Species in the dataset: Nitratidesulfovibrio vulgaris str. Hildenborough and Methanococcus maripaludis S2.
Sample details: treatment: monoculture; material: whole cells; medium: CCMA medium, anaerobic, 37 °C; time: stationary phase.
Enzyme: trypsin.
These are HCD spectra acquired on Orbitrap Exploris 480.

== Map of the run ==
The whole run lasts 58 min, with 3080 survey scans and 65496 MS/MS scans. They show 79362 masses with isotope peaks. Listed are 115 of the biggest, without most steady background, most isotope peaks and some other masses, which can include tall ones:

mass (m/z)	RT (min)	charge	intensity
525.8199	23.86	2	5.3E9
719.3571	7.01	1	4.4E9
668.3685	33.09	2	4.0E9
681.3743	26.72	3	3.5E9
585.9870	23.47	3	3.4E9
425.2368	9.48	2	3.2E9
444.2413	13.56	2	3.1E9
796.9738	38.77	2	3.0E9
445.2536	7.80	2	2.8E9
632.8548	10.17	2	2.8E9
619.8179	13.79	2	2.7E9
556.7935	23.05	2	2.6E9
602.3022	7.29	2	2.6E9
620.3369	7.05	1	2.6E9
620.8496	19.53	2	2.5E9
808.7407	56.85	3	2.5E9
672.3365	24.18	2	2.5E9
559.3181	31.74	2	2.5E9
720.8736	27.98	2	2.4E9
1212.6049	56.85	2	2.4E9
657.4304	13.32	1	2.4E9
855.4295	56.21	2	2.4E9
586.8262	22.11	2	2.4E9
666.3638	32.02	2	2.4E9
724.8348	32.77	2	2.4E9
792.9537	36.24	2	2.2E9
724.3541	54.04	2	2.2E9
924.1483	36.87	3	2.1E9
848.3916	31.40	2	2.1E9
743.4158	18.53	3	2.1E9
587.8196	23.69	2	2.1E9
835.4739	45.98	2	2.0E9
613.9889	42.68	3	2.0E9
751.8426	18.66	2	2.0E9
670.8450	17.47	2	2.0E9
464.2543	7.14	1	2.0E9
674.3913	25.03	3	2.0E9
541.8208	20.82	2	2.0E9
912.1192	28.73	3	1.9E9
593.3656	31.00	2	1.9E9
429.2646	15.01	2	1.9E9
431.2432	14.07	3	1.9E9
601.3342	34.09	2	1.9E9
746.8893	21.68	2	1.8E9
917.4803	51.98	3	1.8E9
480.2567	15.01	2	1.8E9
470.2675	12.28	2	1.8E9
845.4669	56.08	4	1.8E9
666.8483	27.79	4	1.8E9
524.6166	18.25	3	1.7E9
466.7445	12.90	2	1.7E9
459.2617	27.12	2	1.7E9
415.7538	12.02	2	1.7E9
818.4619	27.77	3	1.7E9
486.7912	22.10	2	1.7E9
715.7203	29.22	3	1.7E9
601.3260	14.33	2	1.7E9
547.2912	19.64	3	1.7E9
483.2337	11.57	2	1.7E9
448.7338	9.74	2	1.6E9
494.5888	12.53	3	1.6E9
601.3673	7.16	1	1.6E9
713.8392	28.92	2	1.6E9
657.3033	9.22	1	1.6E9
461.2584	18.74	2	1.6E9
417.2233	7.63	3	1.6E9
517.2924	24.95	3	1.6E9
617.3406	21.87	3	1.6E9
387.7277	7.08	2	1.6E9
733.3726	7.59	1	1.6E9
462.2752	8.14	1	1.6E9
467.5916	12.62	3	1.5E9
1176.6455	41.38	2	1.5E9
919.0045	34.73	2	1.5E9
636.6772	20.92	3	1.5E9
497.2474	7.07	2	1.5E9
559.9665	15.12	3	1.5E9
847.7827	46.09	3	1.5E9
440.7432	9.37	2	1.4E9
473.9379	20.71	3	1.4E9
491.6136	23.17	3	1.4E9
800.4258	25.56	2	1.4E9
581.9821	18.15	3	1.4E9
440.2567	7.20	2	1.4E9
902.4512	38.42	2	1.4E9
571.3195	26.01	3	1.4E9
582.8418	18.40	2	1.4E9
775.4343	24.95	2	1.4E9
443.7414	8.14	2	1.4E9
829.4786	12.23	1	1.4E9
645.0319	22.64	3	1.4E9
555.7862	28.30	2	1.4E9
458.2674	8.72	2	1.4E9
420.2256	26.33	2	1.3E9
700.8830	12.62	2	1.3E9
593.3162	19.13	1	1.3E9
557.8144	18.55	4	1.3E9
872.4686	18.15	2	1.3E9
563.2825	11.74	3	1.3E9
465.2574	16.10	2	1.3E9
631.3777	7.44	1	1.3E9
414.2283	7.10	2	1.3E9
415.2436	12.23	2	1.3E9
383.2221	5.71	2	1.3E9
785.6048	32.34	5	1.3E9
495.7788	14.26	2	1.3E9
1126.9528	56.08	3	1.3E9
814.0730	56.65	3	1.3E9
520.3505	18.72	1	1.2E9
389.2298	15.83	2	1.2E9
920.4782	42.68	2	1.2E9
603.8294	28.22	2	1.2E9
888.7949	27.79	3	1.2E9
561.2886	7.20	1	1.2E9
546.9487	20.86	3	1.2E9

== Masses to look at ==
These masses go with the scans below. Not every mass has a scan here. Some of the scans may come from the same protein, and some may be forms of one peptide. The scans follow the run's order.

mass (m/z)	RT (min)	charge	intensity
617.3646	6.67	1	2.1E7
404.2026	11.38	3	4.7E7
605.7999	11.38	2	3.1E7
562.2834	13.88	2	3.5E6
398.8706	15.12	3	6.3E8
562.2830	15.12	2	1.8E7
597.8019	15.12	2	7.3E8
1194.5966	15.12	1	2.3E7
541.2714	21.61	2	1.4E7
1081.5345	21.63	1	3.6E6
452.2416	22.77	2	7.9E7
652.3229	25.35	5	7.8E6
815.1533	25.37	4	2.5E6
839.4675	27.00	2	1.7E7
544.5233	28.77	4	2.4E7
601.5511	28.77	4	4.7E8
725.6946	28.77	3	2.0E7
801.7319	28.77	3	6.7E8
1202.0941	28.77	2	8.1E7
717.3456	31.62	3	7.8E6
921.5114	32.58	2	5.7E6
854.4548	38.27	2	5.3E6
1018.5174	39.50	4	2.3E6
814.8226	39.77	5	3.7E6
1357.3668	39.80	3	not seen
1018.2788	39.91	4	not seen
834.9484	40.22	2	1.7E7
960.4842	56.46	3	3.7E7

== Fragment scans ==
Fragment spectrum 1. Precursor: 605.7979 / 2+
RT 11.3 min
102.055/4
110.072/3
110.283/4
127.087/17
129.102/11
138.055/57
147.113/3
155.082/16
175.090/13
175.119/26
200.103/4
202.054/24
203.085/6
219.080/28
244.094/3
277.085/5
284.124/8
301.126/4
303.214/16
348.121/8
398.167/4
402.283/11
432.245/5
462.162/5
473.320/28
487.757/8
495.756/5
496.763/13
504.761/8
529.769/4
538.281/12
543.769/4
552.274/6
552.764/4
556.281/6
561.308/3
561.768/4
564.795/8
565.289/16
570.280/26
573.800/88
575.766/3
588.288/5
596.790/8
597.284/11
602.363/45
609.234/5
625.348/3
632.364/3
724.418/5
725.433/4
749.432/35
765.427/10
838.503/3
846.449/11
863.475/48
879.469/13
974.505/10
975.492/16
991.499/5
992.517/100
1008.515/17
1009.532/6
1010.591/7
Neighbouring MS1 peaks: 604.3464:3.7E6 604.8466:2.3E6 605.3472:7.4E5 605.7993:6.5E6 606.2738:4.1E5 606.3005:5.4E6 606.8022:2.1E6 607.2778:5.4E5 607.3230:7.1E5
Fragment annotation:
102.06: imm E
155.08: b2-CH4SO
175.12: y1
219.08: b2
244.09: int. EN
277.09: int. M[Oxidation]E
284.12: b3-CH4SO
303.21: y2
348.12: b3
398.17: b4-CH4SO
402.28: y3
432.25: y7++
462.16: b4
473.32: y4
487.76: y8-H2O++
496.76: y8++
538.28: y9-CH4SO++
561.77: y9-NH3++
570.28: y9++
573.80: precursor-CH4SO++
596.79: precursor-H2O++
597.28: precursor-NH3++
602.36: y5
609.23: b5
749.43: y6
846.45: y7-NH3
863.48: y7
974.51: y8-H2O
975.49: y8-NH3
992.52: y8
Call: AM[Oxidation]ENFEAVKR
Est. probability: 99%

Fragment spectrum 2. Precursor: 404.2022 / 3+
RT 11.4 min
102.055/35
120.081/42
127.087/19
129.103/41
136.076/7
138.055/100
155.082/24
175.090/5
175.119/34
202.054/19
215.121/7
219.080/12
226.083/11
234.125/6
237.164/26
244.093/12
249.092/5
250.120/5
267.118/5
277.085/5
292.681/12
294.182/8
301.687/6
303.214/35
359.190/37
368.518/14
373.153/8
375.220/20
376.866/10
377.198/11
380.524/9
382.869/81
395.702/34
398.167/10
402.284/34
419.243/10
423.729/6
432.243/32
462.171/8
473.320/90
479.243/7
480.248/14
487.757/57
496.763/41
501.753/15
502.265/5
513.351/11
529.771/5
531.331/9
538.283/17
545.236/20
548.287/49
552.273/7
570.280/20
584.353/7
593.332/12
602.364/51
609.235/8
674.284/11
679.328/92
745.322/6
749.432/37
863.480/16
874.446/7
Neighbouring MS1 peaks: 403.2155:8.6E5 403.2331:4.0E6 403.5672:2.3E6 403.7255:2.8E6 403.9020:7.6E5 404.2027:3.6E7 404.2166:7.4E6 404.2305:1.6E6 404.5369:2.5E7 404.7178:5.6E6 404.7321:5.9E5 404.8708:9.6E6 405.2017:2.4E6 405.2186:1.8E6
The same neutral mass as scan 1, in a different charge state and at about the same time. The peaks in common include that scan's y3, y4, y5, y6, y7, y7++, y8++ and y9++.
Fragment annotation:
102.06: imm E
120.08: imm F
155.08: b2-CH4SO
175.12: y1
219.08: b2
226.08: int. EN-H2O
237.16: y4++
244.09: int. EN
249.09: int. M[Oxidation]E-CO
277.09: int. M[Oxidation]E
292.68: y5-H2O++
301.69: y5++
303.21: y2
375.22: y6++
380.52: y9+++
382.87: precursor-CH4SO+++
398.17: b4-CH4SO
402.28: y3
423.73: y7-NH3++
432.24: y7++
462.17: b4
473.32: y4
487.76: y8-H2O++
496.76: y8++
538.28: y9-CH4SO++
545.24: b5-CH4SO
570.28: y9++
584.35: y5-H2O
602.36: y5
609.24: b5
674.28: b6-CH4SO
745.32: b7-CH4SO
749.43: y6
863.48: y7
Call: AM[Oxidation]ENFEAVKR
Est. probability: 99%

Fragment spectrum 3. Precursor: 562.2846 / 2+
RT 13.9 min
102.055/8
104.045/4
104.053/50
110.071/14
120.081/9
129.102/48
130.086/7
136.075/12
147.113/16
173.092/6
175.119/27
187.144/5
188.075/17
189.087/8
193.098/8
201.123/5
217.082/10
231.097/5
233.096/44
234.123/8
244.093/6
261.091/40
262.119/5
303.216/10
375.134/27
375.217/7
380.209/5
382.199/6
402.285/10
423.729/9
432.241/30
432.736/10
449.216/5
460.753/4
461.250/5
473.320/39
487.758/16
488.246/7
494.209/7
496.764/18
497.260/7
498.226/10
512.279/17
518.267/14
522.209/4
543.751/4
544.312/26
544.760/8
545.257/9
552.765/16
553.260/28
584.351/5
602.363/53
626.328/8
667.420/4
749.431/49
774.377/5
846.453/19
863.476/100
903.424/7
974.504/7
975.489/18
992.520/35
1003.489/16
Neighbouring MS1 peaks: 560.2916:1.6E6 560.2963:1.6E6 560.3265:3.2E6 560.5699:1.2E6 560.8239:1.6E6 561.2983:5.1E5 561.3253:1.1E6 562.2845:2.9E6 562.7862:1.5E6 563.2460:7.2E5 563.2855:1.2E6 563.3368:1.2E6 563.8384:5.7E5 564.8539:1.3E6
Relative to scan 1, this peptide measures about 87.03 Da lighter. Recurring here: that scan's y3, y4, y5, y6, y7, y7++, y8 and y8++. Shifted by that mass: scan 1's b3 to 261.09 (b2 here), b4 to 375.13 (b3 here), b5 to 522.21 (b4 here).
Fragment annotation:
102.06: imm E
104.05: imm M
120.08: imm F
175.12: y1
233.10: a2
234.12: int. NF-CO
244.09: int. EN
261.09: b2
262.12: int. NF
303.22: y2
375.13: b3
375.22: y6++
402.29: y3
423.73: y7-NH3++
432.24: y7++
473.32: y4
487.76: y8-H2O++
488.25: y8-NH3++
494.21: a4
496.76: y8++
522.21: b4
584.35: y5-H2O
602.36: y5
749.43: y6
846.45: y7-NH3
863.48: y7
974.50: y8-H2O
975.49: y8-NH3
992.52: y8
Call: MENFEAVKR
Est. probability: 99%

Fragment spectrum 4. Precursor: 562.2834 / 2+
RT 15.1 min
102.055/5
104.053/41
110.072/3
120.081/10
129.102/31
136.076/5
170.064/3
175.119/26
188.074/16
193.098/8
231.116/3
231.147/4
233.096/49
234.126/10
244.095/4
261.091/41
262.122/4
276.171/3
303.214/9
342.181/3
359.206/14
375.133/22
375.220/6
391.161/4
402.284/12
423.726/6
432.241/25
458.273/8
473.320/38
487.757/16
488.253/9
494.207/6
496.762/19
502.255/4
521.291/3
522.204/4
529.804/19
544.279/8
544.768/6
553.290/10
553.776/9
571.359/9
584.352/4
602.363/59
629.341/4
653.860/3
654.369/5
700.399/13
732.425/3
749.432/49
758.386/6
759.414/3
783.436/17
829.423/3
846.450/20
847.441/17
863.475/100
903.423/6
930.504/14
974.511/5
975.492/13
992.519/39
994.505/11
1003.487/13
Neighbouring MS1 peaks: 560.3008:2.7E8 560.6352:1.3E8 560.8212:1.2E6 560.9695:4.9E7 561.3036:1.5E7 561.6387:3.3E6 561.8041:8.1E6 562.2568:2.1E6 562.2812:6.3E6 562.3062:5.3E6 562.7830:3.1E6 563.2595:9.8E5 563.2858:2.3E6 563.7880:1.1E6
The same precursor as scan 3. Recurring here: scan 3's y4, y5, y6, y6++, y7, y7++, y8 and y8++.
Fragment annotation:
102.06: imm E
104.05: imm M
120.08: imm F
175.12: y1
233.10: a2
244.10: int. EN
261.09: b2
303.21: y2
375.13: b3
375.22: y6++
391.16: int. ENF
402.28: y3
423.73: y7-NH3++
432.24: y7++
473.32: y4
487.76: y8-H2O++
488.25: y8-NH3++
494.21: a4
496.76: y8++
522.20: b4
584.35: y5-H2O
602.36: y5
749.43: y6
846.45: y7-NH3
863.48: y7
974.51: y8-H2O
975.49: y8-NH3
992.52: y8
Call: MENFEAVKR
Est. probability: 99%

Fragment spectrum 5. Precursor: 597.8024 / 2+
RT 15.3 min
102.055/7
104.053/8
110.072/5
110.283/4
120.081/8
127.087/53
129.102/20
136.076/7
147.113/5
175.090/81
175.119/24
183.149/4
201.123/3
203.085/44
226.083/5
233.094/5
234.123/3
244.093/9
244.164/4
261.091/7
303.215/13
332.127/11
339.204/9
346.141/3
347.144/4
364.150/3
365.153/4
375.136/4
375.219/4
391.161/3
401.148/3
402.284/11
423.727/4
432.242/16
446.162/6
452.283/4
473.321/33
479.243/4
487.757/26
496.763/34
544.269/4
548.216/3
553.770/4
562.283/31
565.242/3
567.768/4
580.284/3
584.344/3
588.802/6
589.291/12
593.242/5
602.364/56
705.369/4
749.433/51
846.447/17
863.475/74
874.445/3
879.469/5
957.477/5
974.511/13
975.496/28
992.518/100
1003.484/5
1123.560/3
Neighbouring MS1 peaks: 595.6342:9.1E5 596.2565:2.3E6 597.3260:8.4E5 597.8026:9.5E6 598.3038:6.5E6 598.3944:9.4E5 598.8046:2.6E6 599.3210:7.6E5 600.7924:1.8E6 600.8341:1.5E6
Relative to scan 1, this peptide measures about 15.99 Da lighter. Recurring here: that scan's y3, y4, y5, y6, y7, y7++, y8 and y8++. Shifted by that mass, divided by the ion's charge: that scan's b2 to 203.09, b3 to 332.13, b5 to 593.24, y9++ to 562.28.
Fragment annotation:
102.06: imm E
104.05: imm M
120.08: imm F
175.09: a2
175.12: y1
203.09: b2
226.08: int. EN-H2O
233.09: int. ME-CO
244.09: int. EN
261.09: int. ME
303.22: y2
332.13: b3
375.14: int. MEN
375.22: y6++
391.16: int. ENF
402.28: y3
423.73: y7-NH3++
432.24: y7++
473.32: y4
487.76: y8-H2O++
496.76: y8++
553.77: y9-NH3++
562.28: y9++
565.24: a5
588.80: precursor-H2O++
589.29: precursor-NH3++
593.24: b5
602.36: y5
749.43: y6
846.45: y7-NH3
863.48: y7
974.51: y8-H2O
975.50: y8-NH3
992.52: y8
1123.56: y9
Call: AMENFEAVKR
Est. probability: 99%

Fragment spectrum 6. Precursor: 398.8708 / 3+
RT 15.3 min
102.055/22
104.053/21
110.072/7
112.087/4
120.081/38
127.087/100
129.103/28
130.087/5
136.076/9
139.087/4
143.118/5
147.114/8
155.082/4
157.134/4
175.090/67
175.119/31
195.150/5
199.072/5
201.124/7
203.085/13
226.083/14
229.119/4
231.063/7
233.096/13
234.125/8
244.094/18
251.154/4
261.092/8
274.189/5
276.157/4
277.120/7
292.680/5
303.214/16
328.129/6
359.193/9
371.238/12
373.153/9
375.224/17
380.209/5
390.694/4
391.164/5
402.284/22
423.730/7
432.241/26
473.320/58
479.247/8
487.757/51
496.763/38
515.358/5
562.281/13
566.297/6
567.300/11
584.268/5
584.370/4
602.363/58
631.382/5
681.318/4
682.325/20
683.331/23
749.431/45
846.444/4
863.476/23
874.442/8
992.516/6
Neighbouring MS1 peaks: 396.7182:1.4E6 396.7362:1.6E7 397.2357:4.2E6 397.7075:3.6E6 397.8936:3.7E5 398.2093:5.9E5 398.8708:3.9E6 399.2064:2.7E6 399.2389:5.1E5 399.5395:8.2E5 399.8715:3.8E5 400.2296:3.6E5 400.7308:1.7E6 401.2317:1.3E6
Same neutral mass as scan 5, in a different charge state and at about the same time. The peaks in common include scan 5's y5, y6, y6++, y7, y7++, y8, y8++ and y9++.
Fragment annotation:
102.06: imm E
104.05: imm M
112.09: imm R-NH3
120.08: imm F
175.09: a2
175.12: y1
203.09: b2
226.08: int. EN-H2O
233.10: int. ME-CO
244.09: int. EN
261.09: int. ME
277.12: int. FE
292.68: y5-H2O++
303.21: y2
373.15: int. ENF-H2O
375.22: y6++
391.16: int. ENF
402.28: y3
423.73: y7-NH3++
432.24: y7++
473.32: y4
487.76: y8-H2O++
496.76: y8++
562.28: y9++
602.36: y5
749.43: y6
846.44: y7-NH3
863.48: y7
992.52: y8
Call: AMENFEAVKR
Est. probability: 99%

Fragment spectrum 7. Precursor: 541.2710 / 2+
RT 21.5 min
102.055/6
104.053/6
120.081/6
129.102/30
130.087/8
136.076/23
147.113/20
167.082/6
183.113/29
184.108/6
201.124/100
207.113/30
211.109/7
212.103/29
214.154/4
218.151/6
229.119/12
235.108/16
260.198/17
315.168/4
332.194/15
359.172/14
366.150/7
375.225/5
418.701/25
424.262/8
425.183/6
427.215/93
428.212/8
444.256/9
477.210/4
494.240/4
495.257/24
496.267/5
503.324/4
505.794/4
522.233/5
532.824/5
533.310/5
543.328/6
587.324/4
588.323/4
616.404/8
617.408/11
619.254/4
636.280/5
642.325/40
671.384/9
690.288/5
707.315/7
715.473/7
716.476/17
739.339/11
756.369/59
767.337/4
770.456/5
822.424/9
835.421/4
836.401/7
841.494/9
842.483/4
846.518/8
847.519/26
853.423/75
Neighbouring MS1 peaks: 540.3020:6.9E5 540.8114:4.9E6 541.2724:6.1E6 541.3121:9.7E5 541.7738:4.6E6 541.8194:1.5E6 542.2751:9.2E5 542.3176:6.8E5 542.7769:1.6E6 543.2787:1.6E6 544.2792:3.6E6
Fragment annotation:
102.06: a1
120.08: imm F
129.10: y1-H2O
130.09: y1-NH3
136.08: imm Y
147.11: y1
184.11: int. PN-CO
201.12: a2
211.11: b2-H2O
212.10: int. PN
218.15: y2
229.12: b2
315.17: y3-NH3
332.19: y3
359.17: int. PNF
418.70: y7-NH3++
425.18: int. NFY
427.22: y7++
495.26: y4
522.23: int. PNFY
636.28: int. PNFYN
642.33: y5
707.32: int. PNFYNA
739.34: y6-NH3
756.37: y6
836.40: y7-NH3
853.42: y7
Call: EVPNFYNAK
Est. probability: 99%
Apparently also in the isolation window: AYMVIKDLK [z=2] - b2 235.11, y2 260.20, b3 366.15, y3 375.23, y5 616.40, y6 715.47, y7 846.52

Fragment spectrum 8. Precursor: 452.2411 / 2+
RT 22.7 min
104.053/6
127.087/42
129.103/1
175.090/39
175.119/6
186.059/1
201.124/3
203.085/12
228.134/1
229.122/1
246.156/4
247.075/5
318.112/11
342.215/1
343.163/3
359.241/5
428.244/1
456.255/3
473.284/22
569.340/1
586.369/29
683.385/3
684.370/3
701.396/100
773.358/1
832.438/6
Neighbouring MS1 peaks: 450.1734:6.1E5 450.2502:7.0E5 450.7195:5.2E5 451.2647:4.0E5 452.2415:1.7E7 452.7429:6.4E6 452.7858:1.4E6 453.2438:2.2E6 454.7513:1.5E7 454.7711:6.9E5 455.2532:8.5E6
Fragment annotation:
104.05: imm M
175.09: a2
175.12: y1
203.09: b2
228.13: int. IN
246.16: y2
247.08: int. MD
318.11: b3
342.22: y3-NH3
343.16: int. DIN
359.24: y3
456.26: y4-NH3
473.28: y4
569.34: y5-NH3
586.37: y5
683.39: y6-H2O
684.37: y6-NH3
701.40: y6
832.44: y7
Call: AMDINLAR
Est. probability: 50%
Not ruled out: AMDLNLAR (prob. 50%)

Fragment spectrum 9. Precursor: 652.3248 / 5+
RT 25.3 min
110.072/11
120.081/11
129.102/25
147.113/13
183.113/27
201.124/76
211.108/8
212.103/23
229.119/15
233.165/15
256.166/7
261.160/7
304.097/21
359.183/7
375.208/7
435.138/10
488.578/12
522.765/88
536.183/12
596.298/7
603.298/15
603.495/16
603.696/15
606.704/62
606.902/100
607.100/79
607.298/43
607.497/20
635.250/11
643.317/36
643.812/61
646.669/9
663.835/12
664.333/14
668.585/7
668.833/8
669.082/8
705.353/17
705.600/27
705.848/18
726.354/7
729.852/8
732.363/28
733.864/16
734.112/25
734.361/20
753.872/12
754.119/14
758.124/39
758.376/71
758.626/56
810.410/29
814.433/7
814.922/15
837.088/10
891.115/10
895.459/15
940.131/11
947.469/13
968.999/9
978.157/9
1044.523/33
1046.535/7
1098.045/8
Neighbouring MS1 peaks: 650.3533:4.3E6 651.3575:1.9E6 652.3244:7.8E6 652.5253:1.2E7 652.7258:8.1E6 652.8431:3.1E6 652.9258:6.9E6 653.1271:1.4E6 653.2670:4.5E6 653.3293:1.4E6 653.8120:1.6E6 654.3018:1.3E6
Fragment annotation:
110.07: imm H
120.08: imm F
129.10: y1-H2O
147.11: y1
201.12: a2
211.11: b2-H2O
229.12: b2
488.58: y13+++
606.70: y27^5
606.90: y27^5 M+1
607.10: y27^5 M+2
607.30: y27^5 M+3
663.84: y12++
664.33: y12++ M+1
732.36: y13++
810.41: y15++
895.46: y17++
940.13: y25+++
969.00: y18++
1098.05: y20++
Call: EVPNFYNAKEEFGIGVHEAPRATNTHMAK
Est. probability: 90%

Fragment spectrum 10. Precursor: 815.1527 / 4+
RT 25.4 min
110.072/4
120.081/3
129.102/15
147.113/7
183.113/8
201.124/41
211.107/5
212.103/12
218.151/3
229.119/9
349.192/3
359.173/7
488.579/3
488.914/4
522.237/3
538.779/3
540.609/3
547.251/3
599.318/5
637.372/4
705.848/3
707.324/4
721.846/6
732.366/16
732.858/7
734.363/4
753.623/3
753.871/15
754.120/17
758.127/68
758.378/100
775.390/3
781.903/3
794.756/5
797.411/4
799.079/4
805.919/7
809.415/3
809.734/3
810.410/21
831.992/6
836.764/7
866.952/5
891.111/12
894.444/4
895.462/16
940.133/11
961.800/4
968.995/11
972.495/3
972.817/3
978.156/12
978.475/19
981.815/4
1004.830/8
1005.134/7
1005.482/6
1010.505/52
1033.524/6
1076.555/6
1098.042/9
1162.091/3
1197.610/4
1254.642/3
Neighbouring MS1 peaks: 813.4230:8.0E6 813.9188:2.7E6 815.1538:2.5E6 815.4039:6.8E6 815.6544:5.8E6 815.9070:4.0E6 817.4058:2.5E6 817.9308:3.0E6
Same neutral mass as scan 9, at another charge and at about the same time. Shared peaks include scan 9's y1, y13++, y13+++, y15++, y17++, y18++, y20++ and y25+++.
Fragment annotation:
110.07: imm H
120.08: imm F
129.10: y1-H2O
147.11: y1
201.12: a2
211.11: b2-H2O
212.10: int. PN
218.15: y2
229.12: b2
349.19: y3
359.17: int. PNF
488.58: y13+++
488.91: y13+++ M+1
522.24: int. PNFY
540.61: y15+++
599.32: y11++
732.37: y13++
758.13: y27++++
758.38: y27++++ M+1
781.90: y14++
810.41: y15++
836.76: y23+++
866.95: y16++
891.11: b24+++
895.46: y17++
940.13: y25+++
969.00: y18++
978.16: y26+++
1010.51: y27+++
1033.52: y19++
1098.04: y20++
1162.09: y21++
1197.61: y11
1254.64: y23++
Call: EVPNFYNAKEEFGIGVHEAPRATNTHMAK
Est. probability: 99%

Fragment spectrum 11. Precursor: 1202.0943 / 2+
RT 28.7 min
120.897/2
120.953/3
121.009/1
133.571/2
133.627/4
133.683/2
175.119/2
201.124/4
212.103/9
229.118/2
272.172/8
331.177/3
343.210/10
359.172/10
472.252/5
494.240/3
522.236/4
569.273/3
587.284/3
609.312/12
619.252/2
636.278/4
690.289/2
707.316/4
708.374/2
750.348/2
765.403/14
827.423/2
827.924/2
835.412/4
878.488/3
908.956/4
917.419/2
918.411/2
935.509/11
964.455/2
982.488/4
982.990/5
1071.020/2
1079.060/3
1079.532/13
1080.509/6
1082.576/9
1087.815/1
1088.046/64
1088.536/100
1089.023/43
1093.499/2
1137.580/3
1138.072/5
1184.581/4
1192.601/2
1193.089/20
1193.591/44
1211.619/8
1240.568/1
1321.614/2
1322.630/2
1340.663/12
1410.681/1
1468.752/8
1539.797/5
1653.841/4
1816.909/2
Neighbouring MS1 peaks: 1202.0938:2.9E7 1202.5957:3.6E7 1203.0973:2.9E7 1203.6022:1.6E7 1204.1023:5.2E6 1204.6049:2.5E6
Relative to scan 10, this peptide measures about 854.41 Da lighter. Shared peaks include that scan's b2. Shifted by that mass, divided by the ion's charge: scan 10's y11 to 343.21 (y3 here), y23++ to 827.42 (y15++ here).
Fragment annotation:
175.12: y1
201.12: a2
212.10: int. PN
229.12: b2
272.17: y2
343.21: y3
359.17: int. PNF
472.25: y4
522.24: int. PNFY
569.27: b5-H2O
587.28: b5
609.31: y5
636.28: int. PNFYN
707.32: int. PNFYNA
708.37: y6
750.35: b6
765.40: y7
827.42: y15++
827.92: y15++ M+1
878.49: y8
908.96: y16++
917.42: b8-H2O
935.51: y9
982.49: y17++
982.99: y17++ M+1
1079.53: y19-NH3++
1082.58: y10
1088.05: y19++
1137.58: y20++
1138.07: y20++ M+1
1193.09: precursor-H2O++
1193.59: precursor-NH3++
1211.62: y11
1321.61: b11
1340.66: y12
1468.75: y13
1539.80: y14
1653.84: y15
1816.91: y16
Call: EVPNFYNAKEEFGIGVHEAPR
Est. probability: 99%

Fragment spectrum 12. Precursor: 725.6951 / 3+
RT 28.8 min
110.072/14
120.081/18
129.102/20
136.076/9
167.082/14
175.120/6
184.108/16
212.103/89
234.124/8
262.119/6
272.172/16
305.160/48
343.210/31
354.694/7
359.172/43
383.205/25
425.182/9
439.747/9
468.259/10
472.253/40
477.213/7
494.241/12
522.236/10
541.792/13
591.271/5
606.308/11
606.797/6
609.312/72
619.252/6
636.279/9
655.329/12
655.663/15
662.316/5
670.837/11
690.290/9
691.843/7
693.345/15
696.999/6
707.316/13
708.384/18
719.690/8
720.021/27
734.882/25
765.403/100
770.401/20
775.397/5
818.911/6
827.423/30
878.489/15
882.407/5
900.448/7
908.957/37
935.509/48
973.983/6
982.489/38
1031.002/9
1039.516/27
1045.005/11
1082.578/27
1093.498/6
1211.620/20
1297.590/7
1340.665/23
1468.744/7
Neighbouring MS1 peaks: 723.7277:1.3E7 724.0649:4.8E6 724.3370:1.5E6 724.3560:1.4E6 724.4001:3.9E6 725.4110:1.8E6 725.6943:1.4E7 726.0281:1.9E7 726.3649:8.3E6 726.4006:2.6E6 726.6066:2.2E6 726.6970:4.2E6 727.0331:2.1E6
Compared with scan 11, this peptide measures about 228.11 Da lighter. The two peak together, so the shorter may have broken off the longer in the ion source. The peaks in common include that scan's y8, y9, y10, y11, y12, y15++, y16++ and y17++. Moved by the same mass: that scan's b5 to 359.17 (b3 here), b6 to 522.24 (b4 here), b11 to 1093.50 (b9 here).
Fragment annotation:
110.07: imm H
120.08: imm F
136.08: imm Y
175.12: y1
184.11: a2
212.10: b2
234.12: int. NF-CO
262.12: int. NF
272.17: y2
305.16: y5++
343.21: y3
354.69: y6++
359.17: b3
383.21: y7++
425.18: int. NFY
439.75: y8++
468.26: y9++
472.25: y4
494.24: a4
522.24: b4
541.79: y10++
606.31: y11++
609.31: y5
619.25: b5-NH3
636.28: b5
655.33: y17+++
655.66: y17+++ M+1
662.32: y12-NH3++
670.84: y12++
690.29: b6-NH3
693.35: y18+++
707.32: b6
708.38: y6
719.69: precursor-H2O+++
720.02: precursor-NH3+++
734.88: y13++
765.40: y7
770.40: y14++
818.91: y15-NH3++
827.42: y15++
878.49: y8
900.45: y16-NH3++
908.96: y16++
935.51: y9
973.98: y17-NH3++
982.49: y17++
1031.00: y18-NH3++
1039.52: y18++
1082.58: y10
1093.50: b9
1211.62: y11
1297.59: b11
1340.67: y12
Call: PNFYNAKEEFGIGVHEAPR
Est. probability: 99%

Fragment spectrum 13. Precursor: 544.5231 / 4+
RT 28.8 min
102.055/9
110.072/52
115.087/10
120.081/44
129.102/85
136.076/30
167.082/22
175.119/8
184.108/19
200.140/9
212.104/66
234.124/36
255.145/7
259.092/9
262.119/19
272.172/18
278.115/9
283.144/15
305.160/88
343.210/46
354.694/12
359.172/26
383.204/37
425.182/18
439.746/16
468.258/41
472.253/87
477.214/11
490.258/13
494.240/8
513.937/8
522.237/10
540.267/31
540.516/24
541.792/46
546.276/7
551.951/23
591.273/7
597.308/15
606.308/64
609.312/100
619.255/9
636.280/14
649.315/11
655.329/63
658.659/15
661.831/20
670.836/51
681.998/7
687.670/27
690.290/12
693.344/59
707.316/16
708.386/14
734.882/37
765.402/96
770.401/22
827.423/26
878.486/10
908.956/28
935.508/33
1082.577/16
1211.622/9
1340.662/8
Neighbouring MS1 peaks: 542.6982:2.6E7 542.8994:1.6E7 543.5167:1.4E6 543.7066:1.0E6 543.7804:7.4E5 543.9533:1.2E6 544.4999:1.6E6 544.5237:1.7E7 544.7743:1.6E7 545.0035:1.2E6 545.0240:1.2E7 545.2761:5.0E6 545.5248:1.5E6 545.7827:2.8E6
Same neutral mass as scan 12, at another charge and at about the same time. Shared peaks include that scan's y12, y12++, y13++, y14++, y15++, y16++, y17+++ and y18+++.
Fragment annotation:
102.06: imm E
110.07: imm H
120.08: imm F
136.08: imm Y
175.12: y1
184.11: a2
200.14: int. AK
212.10: b2
234.12: int. NF-CO
255.15: y2-NH3
259.09: int. EE
262.12: int. NF
272.17: y2
278.12: int. YN
305.16: y5++
343.21: y3
354.69: y6++
359.17: b3
383.20: y7++
425.18: int. NFY
439.75: y8++
468.26: y9++
472.25: y4
490.26: y13+++
494.24: a4
513.94: y14+++
522.24: b4
540.27: precursor-NH3++++
540.52: precursor-NH3++++ M+1
541.79: y10++
551.95: y15+++
597.31: y11-H2O++
606.31: y11++
609.31: y5
619.26: b5-NH3
636.28: b5
655.33: y17+++
661.83: y12-H2O++
670.84: y12++
690.29: b6-NH3
693.34: y18+++
707.32: b6
708.39: y6
734.88: y13++
765.40: y7
770.40: y14++
827.42: y15++
878.49: y8
908.96: y16++
935.51: y9
1082.58: y10
1211.62: y11
1340.66: y12
Call: PNFYNAKEEFGIGVHEAPR
Est. probability: 99%

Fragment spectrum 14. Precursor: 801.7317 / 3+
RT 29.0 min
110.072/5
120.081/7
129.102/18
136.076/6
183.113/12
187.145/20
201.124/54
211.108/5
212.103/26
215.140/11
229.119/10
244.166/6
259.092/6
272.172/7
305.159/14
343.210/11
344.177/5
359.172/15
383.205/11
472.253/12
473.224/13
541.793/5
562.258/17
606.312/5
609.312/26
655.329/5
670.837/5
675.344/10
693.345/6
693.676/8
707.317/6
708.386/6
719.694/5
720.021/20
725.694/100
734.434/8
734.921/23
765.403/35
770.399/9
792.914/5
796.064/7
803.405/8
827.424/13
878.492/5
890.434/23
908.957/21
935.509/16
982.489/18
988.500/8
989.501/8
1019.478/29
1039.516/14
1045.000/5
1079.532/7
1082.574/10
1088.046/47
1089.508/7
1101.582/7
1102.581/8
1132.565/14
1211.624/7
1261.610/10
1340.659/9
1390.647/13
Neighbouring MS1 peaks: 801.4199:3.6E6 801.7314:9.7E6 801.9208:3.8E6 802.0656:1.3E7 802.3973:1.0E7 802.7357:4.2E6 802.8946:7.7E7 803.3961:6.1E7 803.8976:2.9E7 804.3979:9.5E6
The same neutral mass as scan 11, in a different charge state and at about the same time. The peaks in common include scan 11's y9, y10, y11, y12, y15++, y16++, y17++ and y19++.
Fragment annotation:
110.07: imm H
120.08: imm F
136.08: imm Y
201.12: a2
211.11: b2-H2O
212.10: int. PN
229.12: b2
259.09: int. EE
272.17: y2
305.16: y5++
343.21: y3
359.17: int. PNF
383.21: y7++
472.25: y4
541.79: y10++
606.31: y11++
609.31: y5
670.84: y12++
693.35: y18+++
693.68: y18+++ M+1
707.32: int. PNFYNA
708.39: y6
725.69: y19+++
765.40: y7
770.40: y14++
796.06: precursor-NH3+++
827.42: y15++
878.49: y8
908.96: y16++
935.51: y9
982.49: y17++
1039.52: y18++
1079.53: y19-NH3++
1082.57: y10
1088.05: y19++
1211.62: y11
1340.66: y12
Call: EVPNFYNAKEEFGIGVHEAPR
Est. probability: 99%

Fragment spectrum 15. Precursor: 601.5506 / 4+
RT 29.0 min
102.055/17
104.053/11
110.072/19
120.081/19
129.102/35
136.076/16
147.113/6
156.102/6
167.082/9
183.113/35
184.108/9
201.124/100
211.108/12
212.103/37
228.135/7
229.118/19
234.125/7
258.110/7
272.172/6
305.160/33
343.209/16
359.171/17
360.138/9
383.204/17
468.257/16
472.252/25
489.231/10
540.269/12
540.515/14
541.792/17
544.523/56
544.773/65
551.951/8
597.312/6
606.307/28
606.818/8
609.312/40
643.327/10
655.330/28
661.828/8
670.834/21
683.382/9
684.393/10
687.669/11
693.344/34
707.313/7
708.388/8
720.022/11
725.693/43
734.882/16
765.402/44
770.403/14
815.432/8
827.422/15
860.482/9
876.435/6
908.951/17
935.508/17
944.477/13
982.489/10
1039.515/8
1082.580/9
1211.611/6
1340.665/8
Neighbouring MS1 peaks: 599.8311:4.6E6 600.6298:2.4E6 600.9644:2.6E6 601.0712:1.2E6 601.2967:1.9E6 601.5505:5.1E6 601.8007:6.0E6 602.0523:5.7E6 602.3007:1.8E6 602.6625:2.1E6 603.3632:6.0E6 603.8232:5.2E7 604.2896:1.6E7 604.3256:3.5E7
The same neutral mass as scan 14, at another charge and at about the same time. Shared peaks include scan 14's y12++, y14++, y15++, y16++, y17++, y18++, y18+++ and y19+++.
Fragment annotation:
102.06: a1
110.07: imm H
120.08: imm F
136.08: imm Y
184.11: int. PN-CO
201.12: a2
211.11: b2-H2O
212.10: int. PN
228.14: int. GIG
229.12: b2
272.17: y2
305.16: y5++
343.21: y3
359.17: int. PNF
383.20: y7++
468.26: y9++
472.25: y4
541.79: y10++
544.52: y19++++
544.77: y19++++ M+1
551.95: y15+++
597.31: y11-H2O++
609.31: y5
655.33: y17+++
661.83: y12-H2O++
670.83: y12++
687.67: b18+++
693.34: y18+++
707.31: int. PNFYNA
725.69: y19+++
734.88: y13++
765.40: y7
770.40: y14++
827.42: y15++
860.48: y8-H2O
908.95: y16++
935.51: y9
982.49: y17++
1039.52: y18++
1082.58: y10
1211.61: y11
1340.67: y12
Call: EVPNFYNAKEEFGIGVHEAPR
Est. probability: 99%

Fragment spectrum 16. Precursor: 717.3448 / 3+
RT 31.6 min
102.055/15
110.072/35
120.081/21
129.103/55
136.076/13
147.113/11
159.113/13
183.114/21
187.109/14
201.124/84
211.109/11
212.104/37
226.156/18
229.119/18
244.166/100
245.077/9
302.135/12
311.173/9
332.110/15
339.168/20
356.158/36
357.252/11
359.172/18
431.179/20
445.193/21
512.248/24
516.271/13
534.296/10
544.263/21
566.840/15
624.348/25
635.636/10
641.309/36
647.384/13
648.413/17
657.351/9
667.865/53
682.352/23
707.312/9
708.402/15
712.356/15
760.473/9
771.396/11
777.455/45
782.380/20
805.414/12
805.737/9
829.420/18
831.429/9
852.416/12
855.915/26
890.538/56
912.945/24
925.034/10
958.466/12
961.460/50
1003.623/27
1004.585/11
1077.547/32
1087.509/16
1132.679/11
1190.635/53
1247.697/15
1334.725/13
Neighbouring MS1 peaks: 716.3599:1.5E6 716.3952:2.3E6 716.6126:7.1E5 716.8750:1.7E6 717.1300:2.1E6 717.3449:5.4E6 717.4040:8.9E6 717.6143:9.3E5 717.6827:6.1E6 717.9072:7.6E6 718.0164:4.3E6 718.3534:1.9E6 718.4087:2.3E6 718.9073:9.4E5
Relative to scan 14, the neutral mass is about 253.16 Da lighter. Shared peaks include that scan's b2. Moved by the same mass: that scan's y5 to 356.16 (y3 here), y7 to 512.25 (y5 here), y9 to 682.35 (y7 here), y10 to 829.42 (y8 here), y11 to 958.47 (y9 here).
Fragment annotation:
102.06: a1
110.07: imm H
120.08: imm F
136.08: imm Y
201.12: a2
211.11: b2-H2O
229.12: b2
311.17: int. VPN
356.16: y3
359.17: int. PNF
512.25: y5
544.26: y10++
641.31: y17+++
682.35: y7
707.31: int. PNFYNA
782.38: y14++
829.42: y8
855.92: y15++
912.95: y16++
958.47: y9
961.46: y17++
1087.51: y10
Call: EVPNFYNAKEEFGIGVHEA
Est. probability: 99%

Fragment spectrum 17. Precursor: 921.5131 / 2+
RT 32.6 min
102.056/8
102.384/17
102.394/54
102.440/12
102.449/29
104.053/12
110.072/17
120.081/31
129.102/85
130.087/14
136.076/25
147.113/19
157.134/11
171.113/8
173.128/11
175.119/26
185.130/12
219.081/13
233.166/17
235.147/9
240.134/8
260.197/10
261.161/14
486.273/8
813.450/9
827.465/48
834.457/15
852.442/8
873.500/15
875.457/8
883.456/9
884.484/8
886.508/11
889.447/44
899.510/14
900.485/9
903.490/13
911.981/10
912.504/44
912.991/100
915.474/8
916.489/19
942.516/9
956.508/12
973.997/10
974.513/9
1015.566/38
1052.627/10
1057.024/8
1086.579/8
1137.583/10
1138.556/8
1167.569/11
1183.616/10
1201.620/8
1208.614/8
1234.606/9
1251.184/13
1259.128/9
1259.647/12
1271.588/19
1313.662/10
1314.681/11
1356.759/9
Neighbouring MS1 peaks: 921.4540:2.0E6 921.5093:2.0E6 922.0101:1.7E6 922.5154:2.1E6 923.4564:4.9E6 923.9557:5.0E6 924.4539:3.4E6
Fragment annotation:
102.06: imm E
175.12: y1
486.27: b4
827.47: b7
834.46: b15++
886.51: y8
912.50: precursor-H2O++
912.99: precursor-NH3++
956.51: b8
1015.57: y9
1183.62: b10
1356.76: y12
Call: RSLELIDELNINGTVR
Est. probability: 65%

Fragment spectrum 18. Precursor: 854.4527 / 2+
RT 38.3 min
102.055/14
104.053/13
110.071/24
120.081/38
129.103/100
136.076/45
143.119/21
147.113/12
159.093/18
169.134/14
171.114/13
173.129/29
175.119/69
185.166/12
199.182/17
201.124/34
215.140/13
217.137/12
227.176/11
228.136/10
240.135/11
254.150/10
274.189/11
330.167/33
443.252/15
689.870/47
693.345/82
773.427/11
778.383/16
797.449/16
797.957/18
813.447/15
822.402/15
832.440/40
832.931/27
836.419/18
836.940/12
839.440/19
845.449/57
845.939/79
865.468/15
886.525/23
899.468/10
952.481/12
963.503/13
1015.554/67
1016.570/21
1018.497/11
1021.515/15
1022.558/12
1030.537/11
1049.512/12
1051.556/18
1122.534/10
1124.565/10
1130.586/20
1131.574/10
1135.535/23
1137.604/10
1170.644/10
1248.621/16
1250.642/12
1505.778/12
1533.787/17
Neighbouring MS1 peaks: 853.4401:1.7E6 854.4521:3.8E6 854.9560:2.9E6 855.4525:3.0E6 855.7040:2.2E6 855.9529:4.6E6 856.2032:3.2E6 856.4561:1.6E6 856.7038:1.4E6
Fragment annotation: no ion series assigned
Call: no reliable match

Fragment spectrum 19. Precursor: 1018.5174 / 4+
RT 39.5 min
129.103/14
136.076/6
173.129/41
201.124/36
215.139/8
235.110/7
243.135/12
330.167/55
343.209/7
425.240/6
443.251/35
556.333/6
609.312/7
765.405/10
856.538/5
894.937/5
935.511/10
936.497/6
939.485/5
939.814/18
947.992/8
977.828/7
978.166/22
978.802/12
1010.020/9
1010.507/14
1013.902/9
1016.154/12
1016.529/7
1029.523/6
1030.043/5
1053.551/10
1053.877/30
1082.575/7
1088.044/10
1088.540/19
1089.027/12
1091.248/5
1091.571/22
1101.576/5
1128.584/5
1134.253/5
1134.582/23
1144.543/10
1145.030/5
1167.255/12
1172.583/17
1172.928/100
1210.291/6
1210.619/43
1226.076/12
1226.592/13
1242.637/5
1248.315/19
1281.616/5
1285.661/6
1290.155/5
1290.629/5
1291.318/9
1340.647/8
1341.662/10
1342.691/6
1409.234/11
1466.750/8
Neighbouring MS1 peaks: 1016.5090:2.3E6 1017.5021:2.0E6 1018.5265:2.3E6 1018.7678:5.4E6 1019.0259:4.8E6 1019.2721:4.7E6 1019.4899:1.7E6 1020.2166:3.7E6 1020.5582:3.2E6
Fragment annotation:
136.08: imm Y
173.13: a2
201.12: b2
330.17: b3
343.21: y3
425.24: b4-H2O
443.25: b4
556.33: b5
609.31: y5
765.41: y7
935.51: y9
939.49: y25+++
977.83: y26+++
978.17: y26+++ M+1
1010.51: b9-NH3
1082.58: y10
1088.04: y19++
1088.54: y19++ M+1
1128.58: y20-H2O++
1134.25: y30+++
1172.58: y31+++
1210.29: y32+++
1340.65: y12
1341.66: y12 M+1
Call: SLELIDELNIN[Deamidated]GTVREVPNFYNAKEEFGIGVHEAPR
Est. probability: 45%
Not ruled out: SLELIDELNINGTVREVPN[Deamidated]FYNAKEEFGIGVHEAPR (prob. 15%); SLELIDELNINGTVREVPNFYN[Deamidated]AKEEFGIGVHEAPR (prob. 15%); SLELIDELN[Deamidated]INGTVREVPNFYNAKEEFGIGVHEAPR (prob. 10%)

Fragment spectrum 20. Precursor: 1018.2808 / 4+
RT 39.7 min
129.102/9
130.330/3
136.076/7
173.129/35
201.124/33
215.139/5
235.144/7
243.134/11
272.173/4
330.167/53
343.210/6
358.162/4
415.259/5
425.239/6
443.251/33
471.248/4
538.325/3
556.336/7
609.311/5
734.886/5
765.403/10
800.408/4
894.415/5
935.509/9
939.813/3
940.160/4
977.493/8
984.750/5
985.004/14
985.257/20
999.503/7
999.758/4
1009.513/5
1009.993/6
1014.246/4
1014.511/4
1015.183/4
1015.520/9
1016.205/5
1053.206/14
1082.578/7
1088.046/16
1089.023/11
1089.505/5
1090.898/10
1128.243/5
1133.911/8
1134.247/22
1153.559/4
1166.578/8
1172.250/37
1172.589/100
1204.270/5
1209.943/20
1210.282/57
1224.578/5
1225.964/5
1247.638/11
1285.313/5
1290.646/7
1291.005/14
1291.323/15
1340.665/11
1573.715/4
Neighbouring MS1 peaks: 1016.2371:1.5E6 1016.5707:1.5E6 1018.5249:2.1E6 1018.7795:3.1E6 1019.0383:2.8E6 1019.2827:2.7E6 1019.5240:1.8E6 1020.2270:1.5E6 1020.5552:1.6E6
Compared with scan 11, the neutral mass is about 1666.92 Da heavier. Recurring here: that scan's y2, y3, y5, y7, y9, y10, y12 and y19++.
Fragment annotation:
136.08: imm Y
173.13: a2
201.12: b2
215.14: int. LE-CO
243.13: int. LE
272.17: y2
330.17: b3
343.21: y3
358.16: int. IDE
415.26: a4
425.24: b4-H2O
443.25: b4
471.25: int. ELID
538.33: b5-H2O
556.34: b5
609.31: y5
734.89: y13++
765.40: y7
800.41: b7
935.51: y9
977.49: y26+++
1015.18: y27+++
1015.52: y27+++ M+1
1053.21: y28+++
1082.58: y10
1088.05: y19++
1090.90: y29+++
1133.91: y30+++
1134.25: y30+++ M+1
1172.25: y31+++
1172.59: y31+++ M+1
1209.94: y32+++
1210.28: y32+++ M+1
1247.64: y33+++
1340.67: y12
Call: SLELIDELNINGTVREVPNFYNAKEEFGIGVHEAPR
Est. probability: 99%

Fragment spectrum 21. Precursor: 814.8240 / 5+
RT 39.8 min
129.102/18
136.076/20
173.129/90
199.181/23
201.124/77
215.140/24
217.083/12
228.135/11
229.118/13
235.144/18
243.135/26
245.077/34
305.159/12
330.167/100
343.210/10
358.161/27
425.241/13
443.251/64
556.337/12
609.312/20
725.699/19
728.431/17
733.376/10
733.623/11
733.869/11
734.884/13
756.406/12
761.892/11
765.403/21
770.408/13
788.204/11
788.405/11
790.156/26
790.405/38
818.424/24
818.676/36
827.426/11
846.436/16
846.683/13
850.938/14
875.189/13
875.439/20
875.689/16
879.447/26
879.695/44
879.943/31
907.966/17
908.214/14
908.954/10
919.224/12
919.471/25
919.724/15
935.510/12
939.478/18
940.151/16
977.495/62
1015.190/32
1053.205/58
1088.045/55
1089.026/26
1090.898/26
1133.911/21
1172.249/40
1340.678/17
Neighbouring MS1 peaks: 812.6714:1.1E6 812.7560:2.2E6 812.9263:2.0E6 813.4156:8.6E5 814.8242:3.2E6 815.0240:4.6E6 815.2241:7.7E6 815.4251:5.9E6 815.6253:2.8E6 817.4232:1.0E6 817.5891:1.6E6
The same neutral mass as scan 20, at another charge and at about the same time. Recurring here: scan 20's y13++, y19++, y26+++, y27+++, y28+++, y29+++, y30+++ and y31+++.
Fragment annotation:
136.08: imm Y
173.13: a2
201.12: b2
215.14: int. LE-CO
217.08: int. DE-CO
228.14: int. LN
229.12: int. ID
243.14: int. LE
245.08: int. DE
305.16: y5++
330.17: b3
343.21: y3
358.16: int. IDE
425.24: b4-H2O
443.25: b4
556.34: b5
609.31: y5
725.70: y19+++
734.88: y13++
761.89: y14-NH3++
765.40: y7
770.41: y14++
818.42: y15-H2O++
827.43: y15++
908.95: y16++
935.51: y9
939.48: y25+++
977.50: y26+++
1015.19: y27+++
1053.21: y28+++
1088.05: y19++
1090.90: y29+++
1133.91: y30+++
1172.25: y31+++
1340.68: y12
Call: SLELIDELNINGTVREVPNFYNAKEEFGIGVHEAPR
Est. probability: 99%

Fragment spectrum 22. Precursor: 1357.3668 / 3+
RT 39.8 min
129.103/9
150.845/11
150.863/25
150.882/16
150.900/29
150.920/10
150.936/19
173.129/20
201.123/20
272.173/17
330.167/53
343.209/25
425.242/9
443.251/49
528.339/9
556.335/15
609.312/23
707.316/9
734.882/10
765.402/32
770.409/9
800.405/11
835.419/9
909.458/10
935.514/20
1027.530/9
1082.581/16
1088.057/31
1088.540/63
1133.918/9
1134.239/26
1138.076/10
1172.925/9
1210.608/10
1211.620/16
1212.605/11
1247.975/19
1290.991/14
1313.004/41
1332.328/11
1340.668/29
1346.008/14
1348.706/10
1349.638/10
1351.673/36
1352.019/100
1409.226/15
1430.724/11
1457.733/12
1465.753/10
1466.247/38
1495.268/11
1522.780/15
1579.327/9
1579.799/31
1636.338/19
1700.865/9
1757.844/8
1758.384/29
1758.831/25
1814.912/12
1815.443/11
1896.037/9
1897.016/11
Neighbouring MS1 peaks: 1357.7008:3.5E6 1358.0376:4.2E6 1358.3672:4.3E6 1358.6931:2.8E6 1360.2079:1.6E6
The same neutral mass as scan 21, at another charge and at about the same time. Recurring here: that scan's b5, y3, y5, y7, y9, y12, y13++ and y14++.
Fragment annotation:
173.13: a2
201.12: b2
272.17: y2
330.17: b3
343.21: y3
425.24: b4-H2O
443.25: b4
528.34: a5
556.34: b5
609.31: y5
707.32: int. PNFYNA
734.88: y13++
765.40: y7
770.41: y14++
800.41: b7
935.51: y9
1027.53: b9
1082.58: y10
1211.62: y11
1340.67: y12
1351.67: precursor-NH3+++
1352.02: precursor-NH3+++ M+1
1465.75: y26++
1522.78: y14-NH3
1757.84: y31++
1896.04: b17
Call: SLELIDELNINGTVREVPNFYNAKEEFGIGVHEAPR
Est. probability: 99%

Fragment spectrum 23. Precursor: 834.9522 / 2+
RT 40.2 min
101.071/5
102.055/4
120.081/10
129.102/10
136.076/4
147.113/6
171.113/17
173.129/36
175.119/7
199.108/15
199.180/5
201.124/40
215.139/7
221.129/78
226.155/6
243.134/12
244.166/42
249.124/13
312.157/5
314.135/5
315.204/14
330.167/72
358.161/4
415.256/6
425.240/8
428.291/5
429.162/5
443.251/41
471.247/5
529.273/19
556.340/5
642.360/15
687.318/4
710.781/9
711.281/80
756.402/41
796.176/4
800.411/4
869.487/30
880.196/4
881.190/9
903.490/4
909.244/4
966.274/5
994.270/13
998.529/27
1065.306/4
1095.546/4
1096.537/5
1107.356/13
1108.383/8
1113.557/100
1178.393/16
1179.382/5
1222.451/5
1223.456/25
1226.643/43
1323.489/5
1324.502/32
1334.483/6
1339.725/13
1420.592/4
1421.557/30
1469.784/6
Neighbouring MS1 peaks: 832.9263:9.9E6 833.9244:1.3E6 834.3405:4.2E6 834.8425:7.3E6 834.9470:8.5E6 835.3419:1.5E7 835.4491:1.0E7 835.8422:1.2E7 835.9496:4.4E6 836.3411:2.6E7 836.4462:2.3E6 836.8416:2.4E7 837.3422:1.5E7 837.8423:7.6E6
Compared with scan 22, the neutral mass is about 2401.19 Da lighter. Shared peaks include scan 22's b2, b3, b4, b5 and b7.
Fragment annotation:
102.06: imm E
173.13: a2
175.12: y1
201.12: b2
215.14: int. LE-CO
243.13: int. LE
312.16: b3-H2O
330.17: b3
358.16: int. IDE
415.26: a4
425.24: b4-H2O
443.25: b4
471.25: int. ELID
529.27: y5
556.34: b5
642.36: y6
756.40: y7
800.41: b7
869.49: y8
998.53: y9
1095.55: y10-H2O
1096.54: y10-NH3
1113.56: y10
1226.64: y11
1339.73: y12
Call: SLELIDELNIN[Ammonia-loss]GTVR
Est. probability: 70%

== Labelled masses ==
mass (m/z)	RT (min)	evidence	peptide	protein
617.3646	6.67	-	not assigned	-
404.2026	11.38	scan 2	AM[Oxidation]ENFEAVKR	fruA
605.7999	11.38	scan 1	AM[Oxidation]ENFEAVKR	fruA
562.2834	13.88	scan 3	MENFEAVKR	fruA
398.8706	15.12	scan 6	AMENFEAVKR	fruA
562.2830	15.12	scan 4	MENFEAVKR	fruA
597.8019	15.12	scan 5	AMENFEAVKR	fruA
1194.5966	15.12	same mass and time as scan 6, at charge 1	AMENFEAVKR	fruA
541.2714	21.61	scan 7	EVPNFYNAK	fruA
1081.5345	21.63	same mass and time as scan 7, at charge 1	EVPNFYNAK	fruA
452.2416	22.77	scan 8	AMDINLAR (I or L uncertain)	fruA
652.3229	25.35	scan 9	EVPNFYNAKEEFGIGVHEAPRATNTHMAK	fruA
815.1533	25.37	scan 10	EVPNFYNAKEEFGIGVHEAPRATNTHMAK	fruA
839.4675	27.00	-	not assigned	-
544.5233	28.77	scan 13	PNFYNAKEEFGIGVHEAPR	fruA
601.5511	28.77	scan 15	EVPNFYNAKEEFGIGVHEAPR	fruA
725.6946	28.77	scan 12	PNFYNAKEEFGIGVHEAPR	fruA
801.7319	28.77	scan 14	EVPNFYNAKEEFGIGVHEAPR	fruA
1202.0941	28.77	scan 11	EVPNFYNAKEEFGIGVHEAPR	fruA
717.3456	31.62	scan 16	EVPNFYNAKEEFGIGVHEA	fruA
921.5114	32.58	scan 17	RSLELIDELNINGTVR (uncertain)	fruA, if the peptide is right
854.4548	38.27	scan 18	not assigned	-
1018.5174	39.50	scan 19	SLELIDELNIN[Deamidated]GTVREVPNFYNAKEEFGIGVHEAPR (site uncertain)	fruA
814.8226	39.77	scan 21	SLELIDELNINGTVREVPNFYNAKEEFGIGVHEAPR	fruA
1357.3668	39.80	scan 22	SLELIDELNINGTVREVPNFYNAKEEFGIGVHEAPR	fruA
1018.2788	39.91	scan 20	SLELIDELNINGTVREVPNFYNAKEEFGIGVHEAPR	fruA
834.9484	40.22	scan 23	SLELIDELNIN[Ammonia-loss]GTVR (uncertain)	fruA, if the peptide is right
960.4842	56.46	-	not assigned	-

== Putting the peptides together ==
- Scans 1, 2, 3, 4, 5, 6, 7, 8, 9, 10, 11, 12, 13, 14, 15, 16, 19, 20, 21 and 22: 9 peptides of Coenzyme F420 hydrogenase subunit alpha (fruA, Q6LXG9). These scans cover residues 285-346 of its 414 residues. Scans 17 and 23 may belong here too.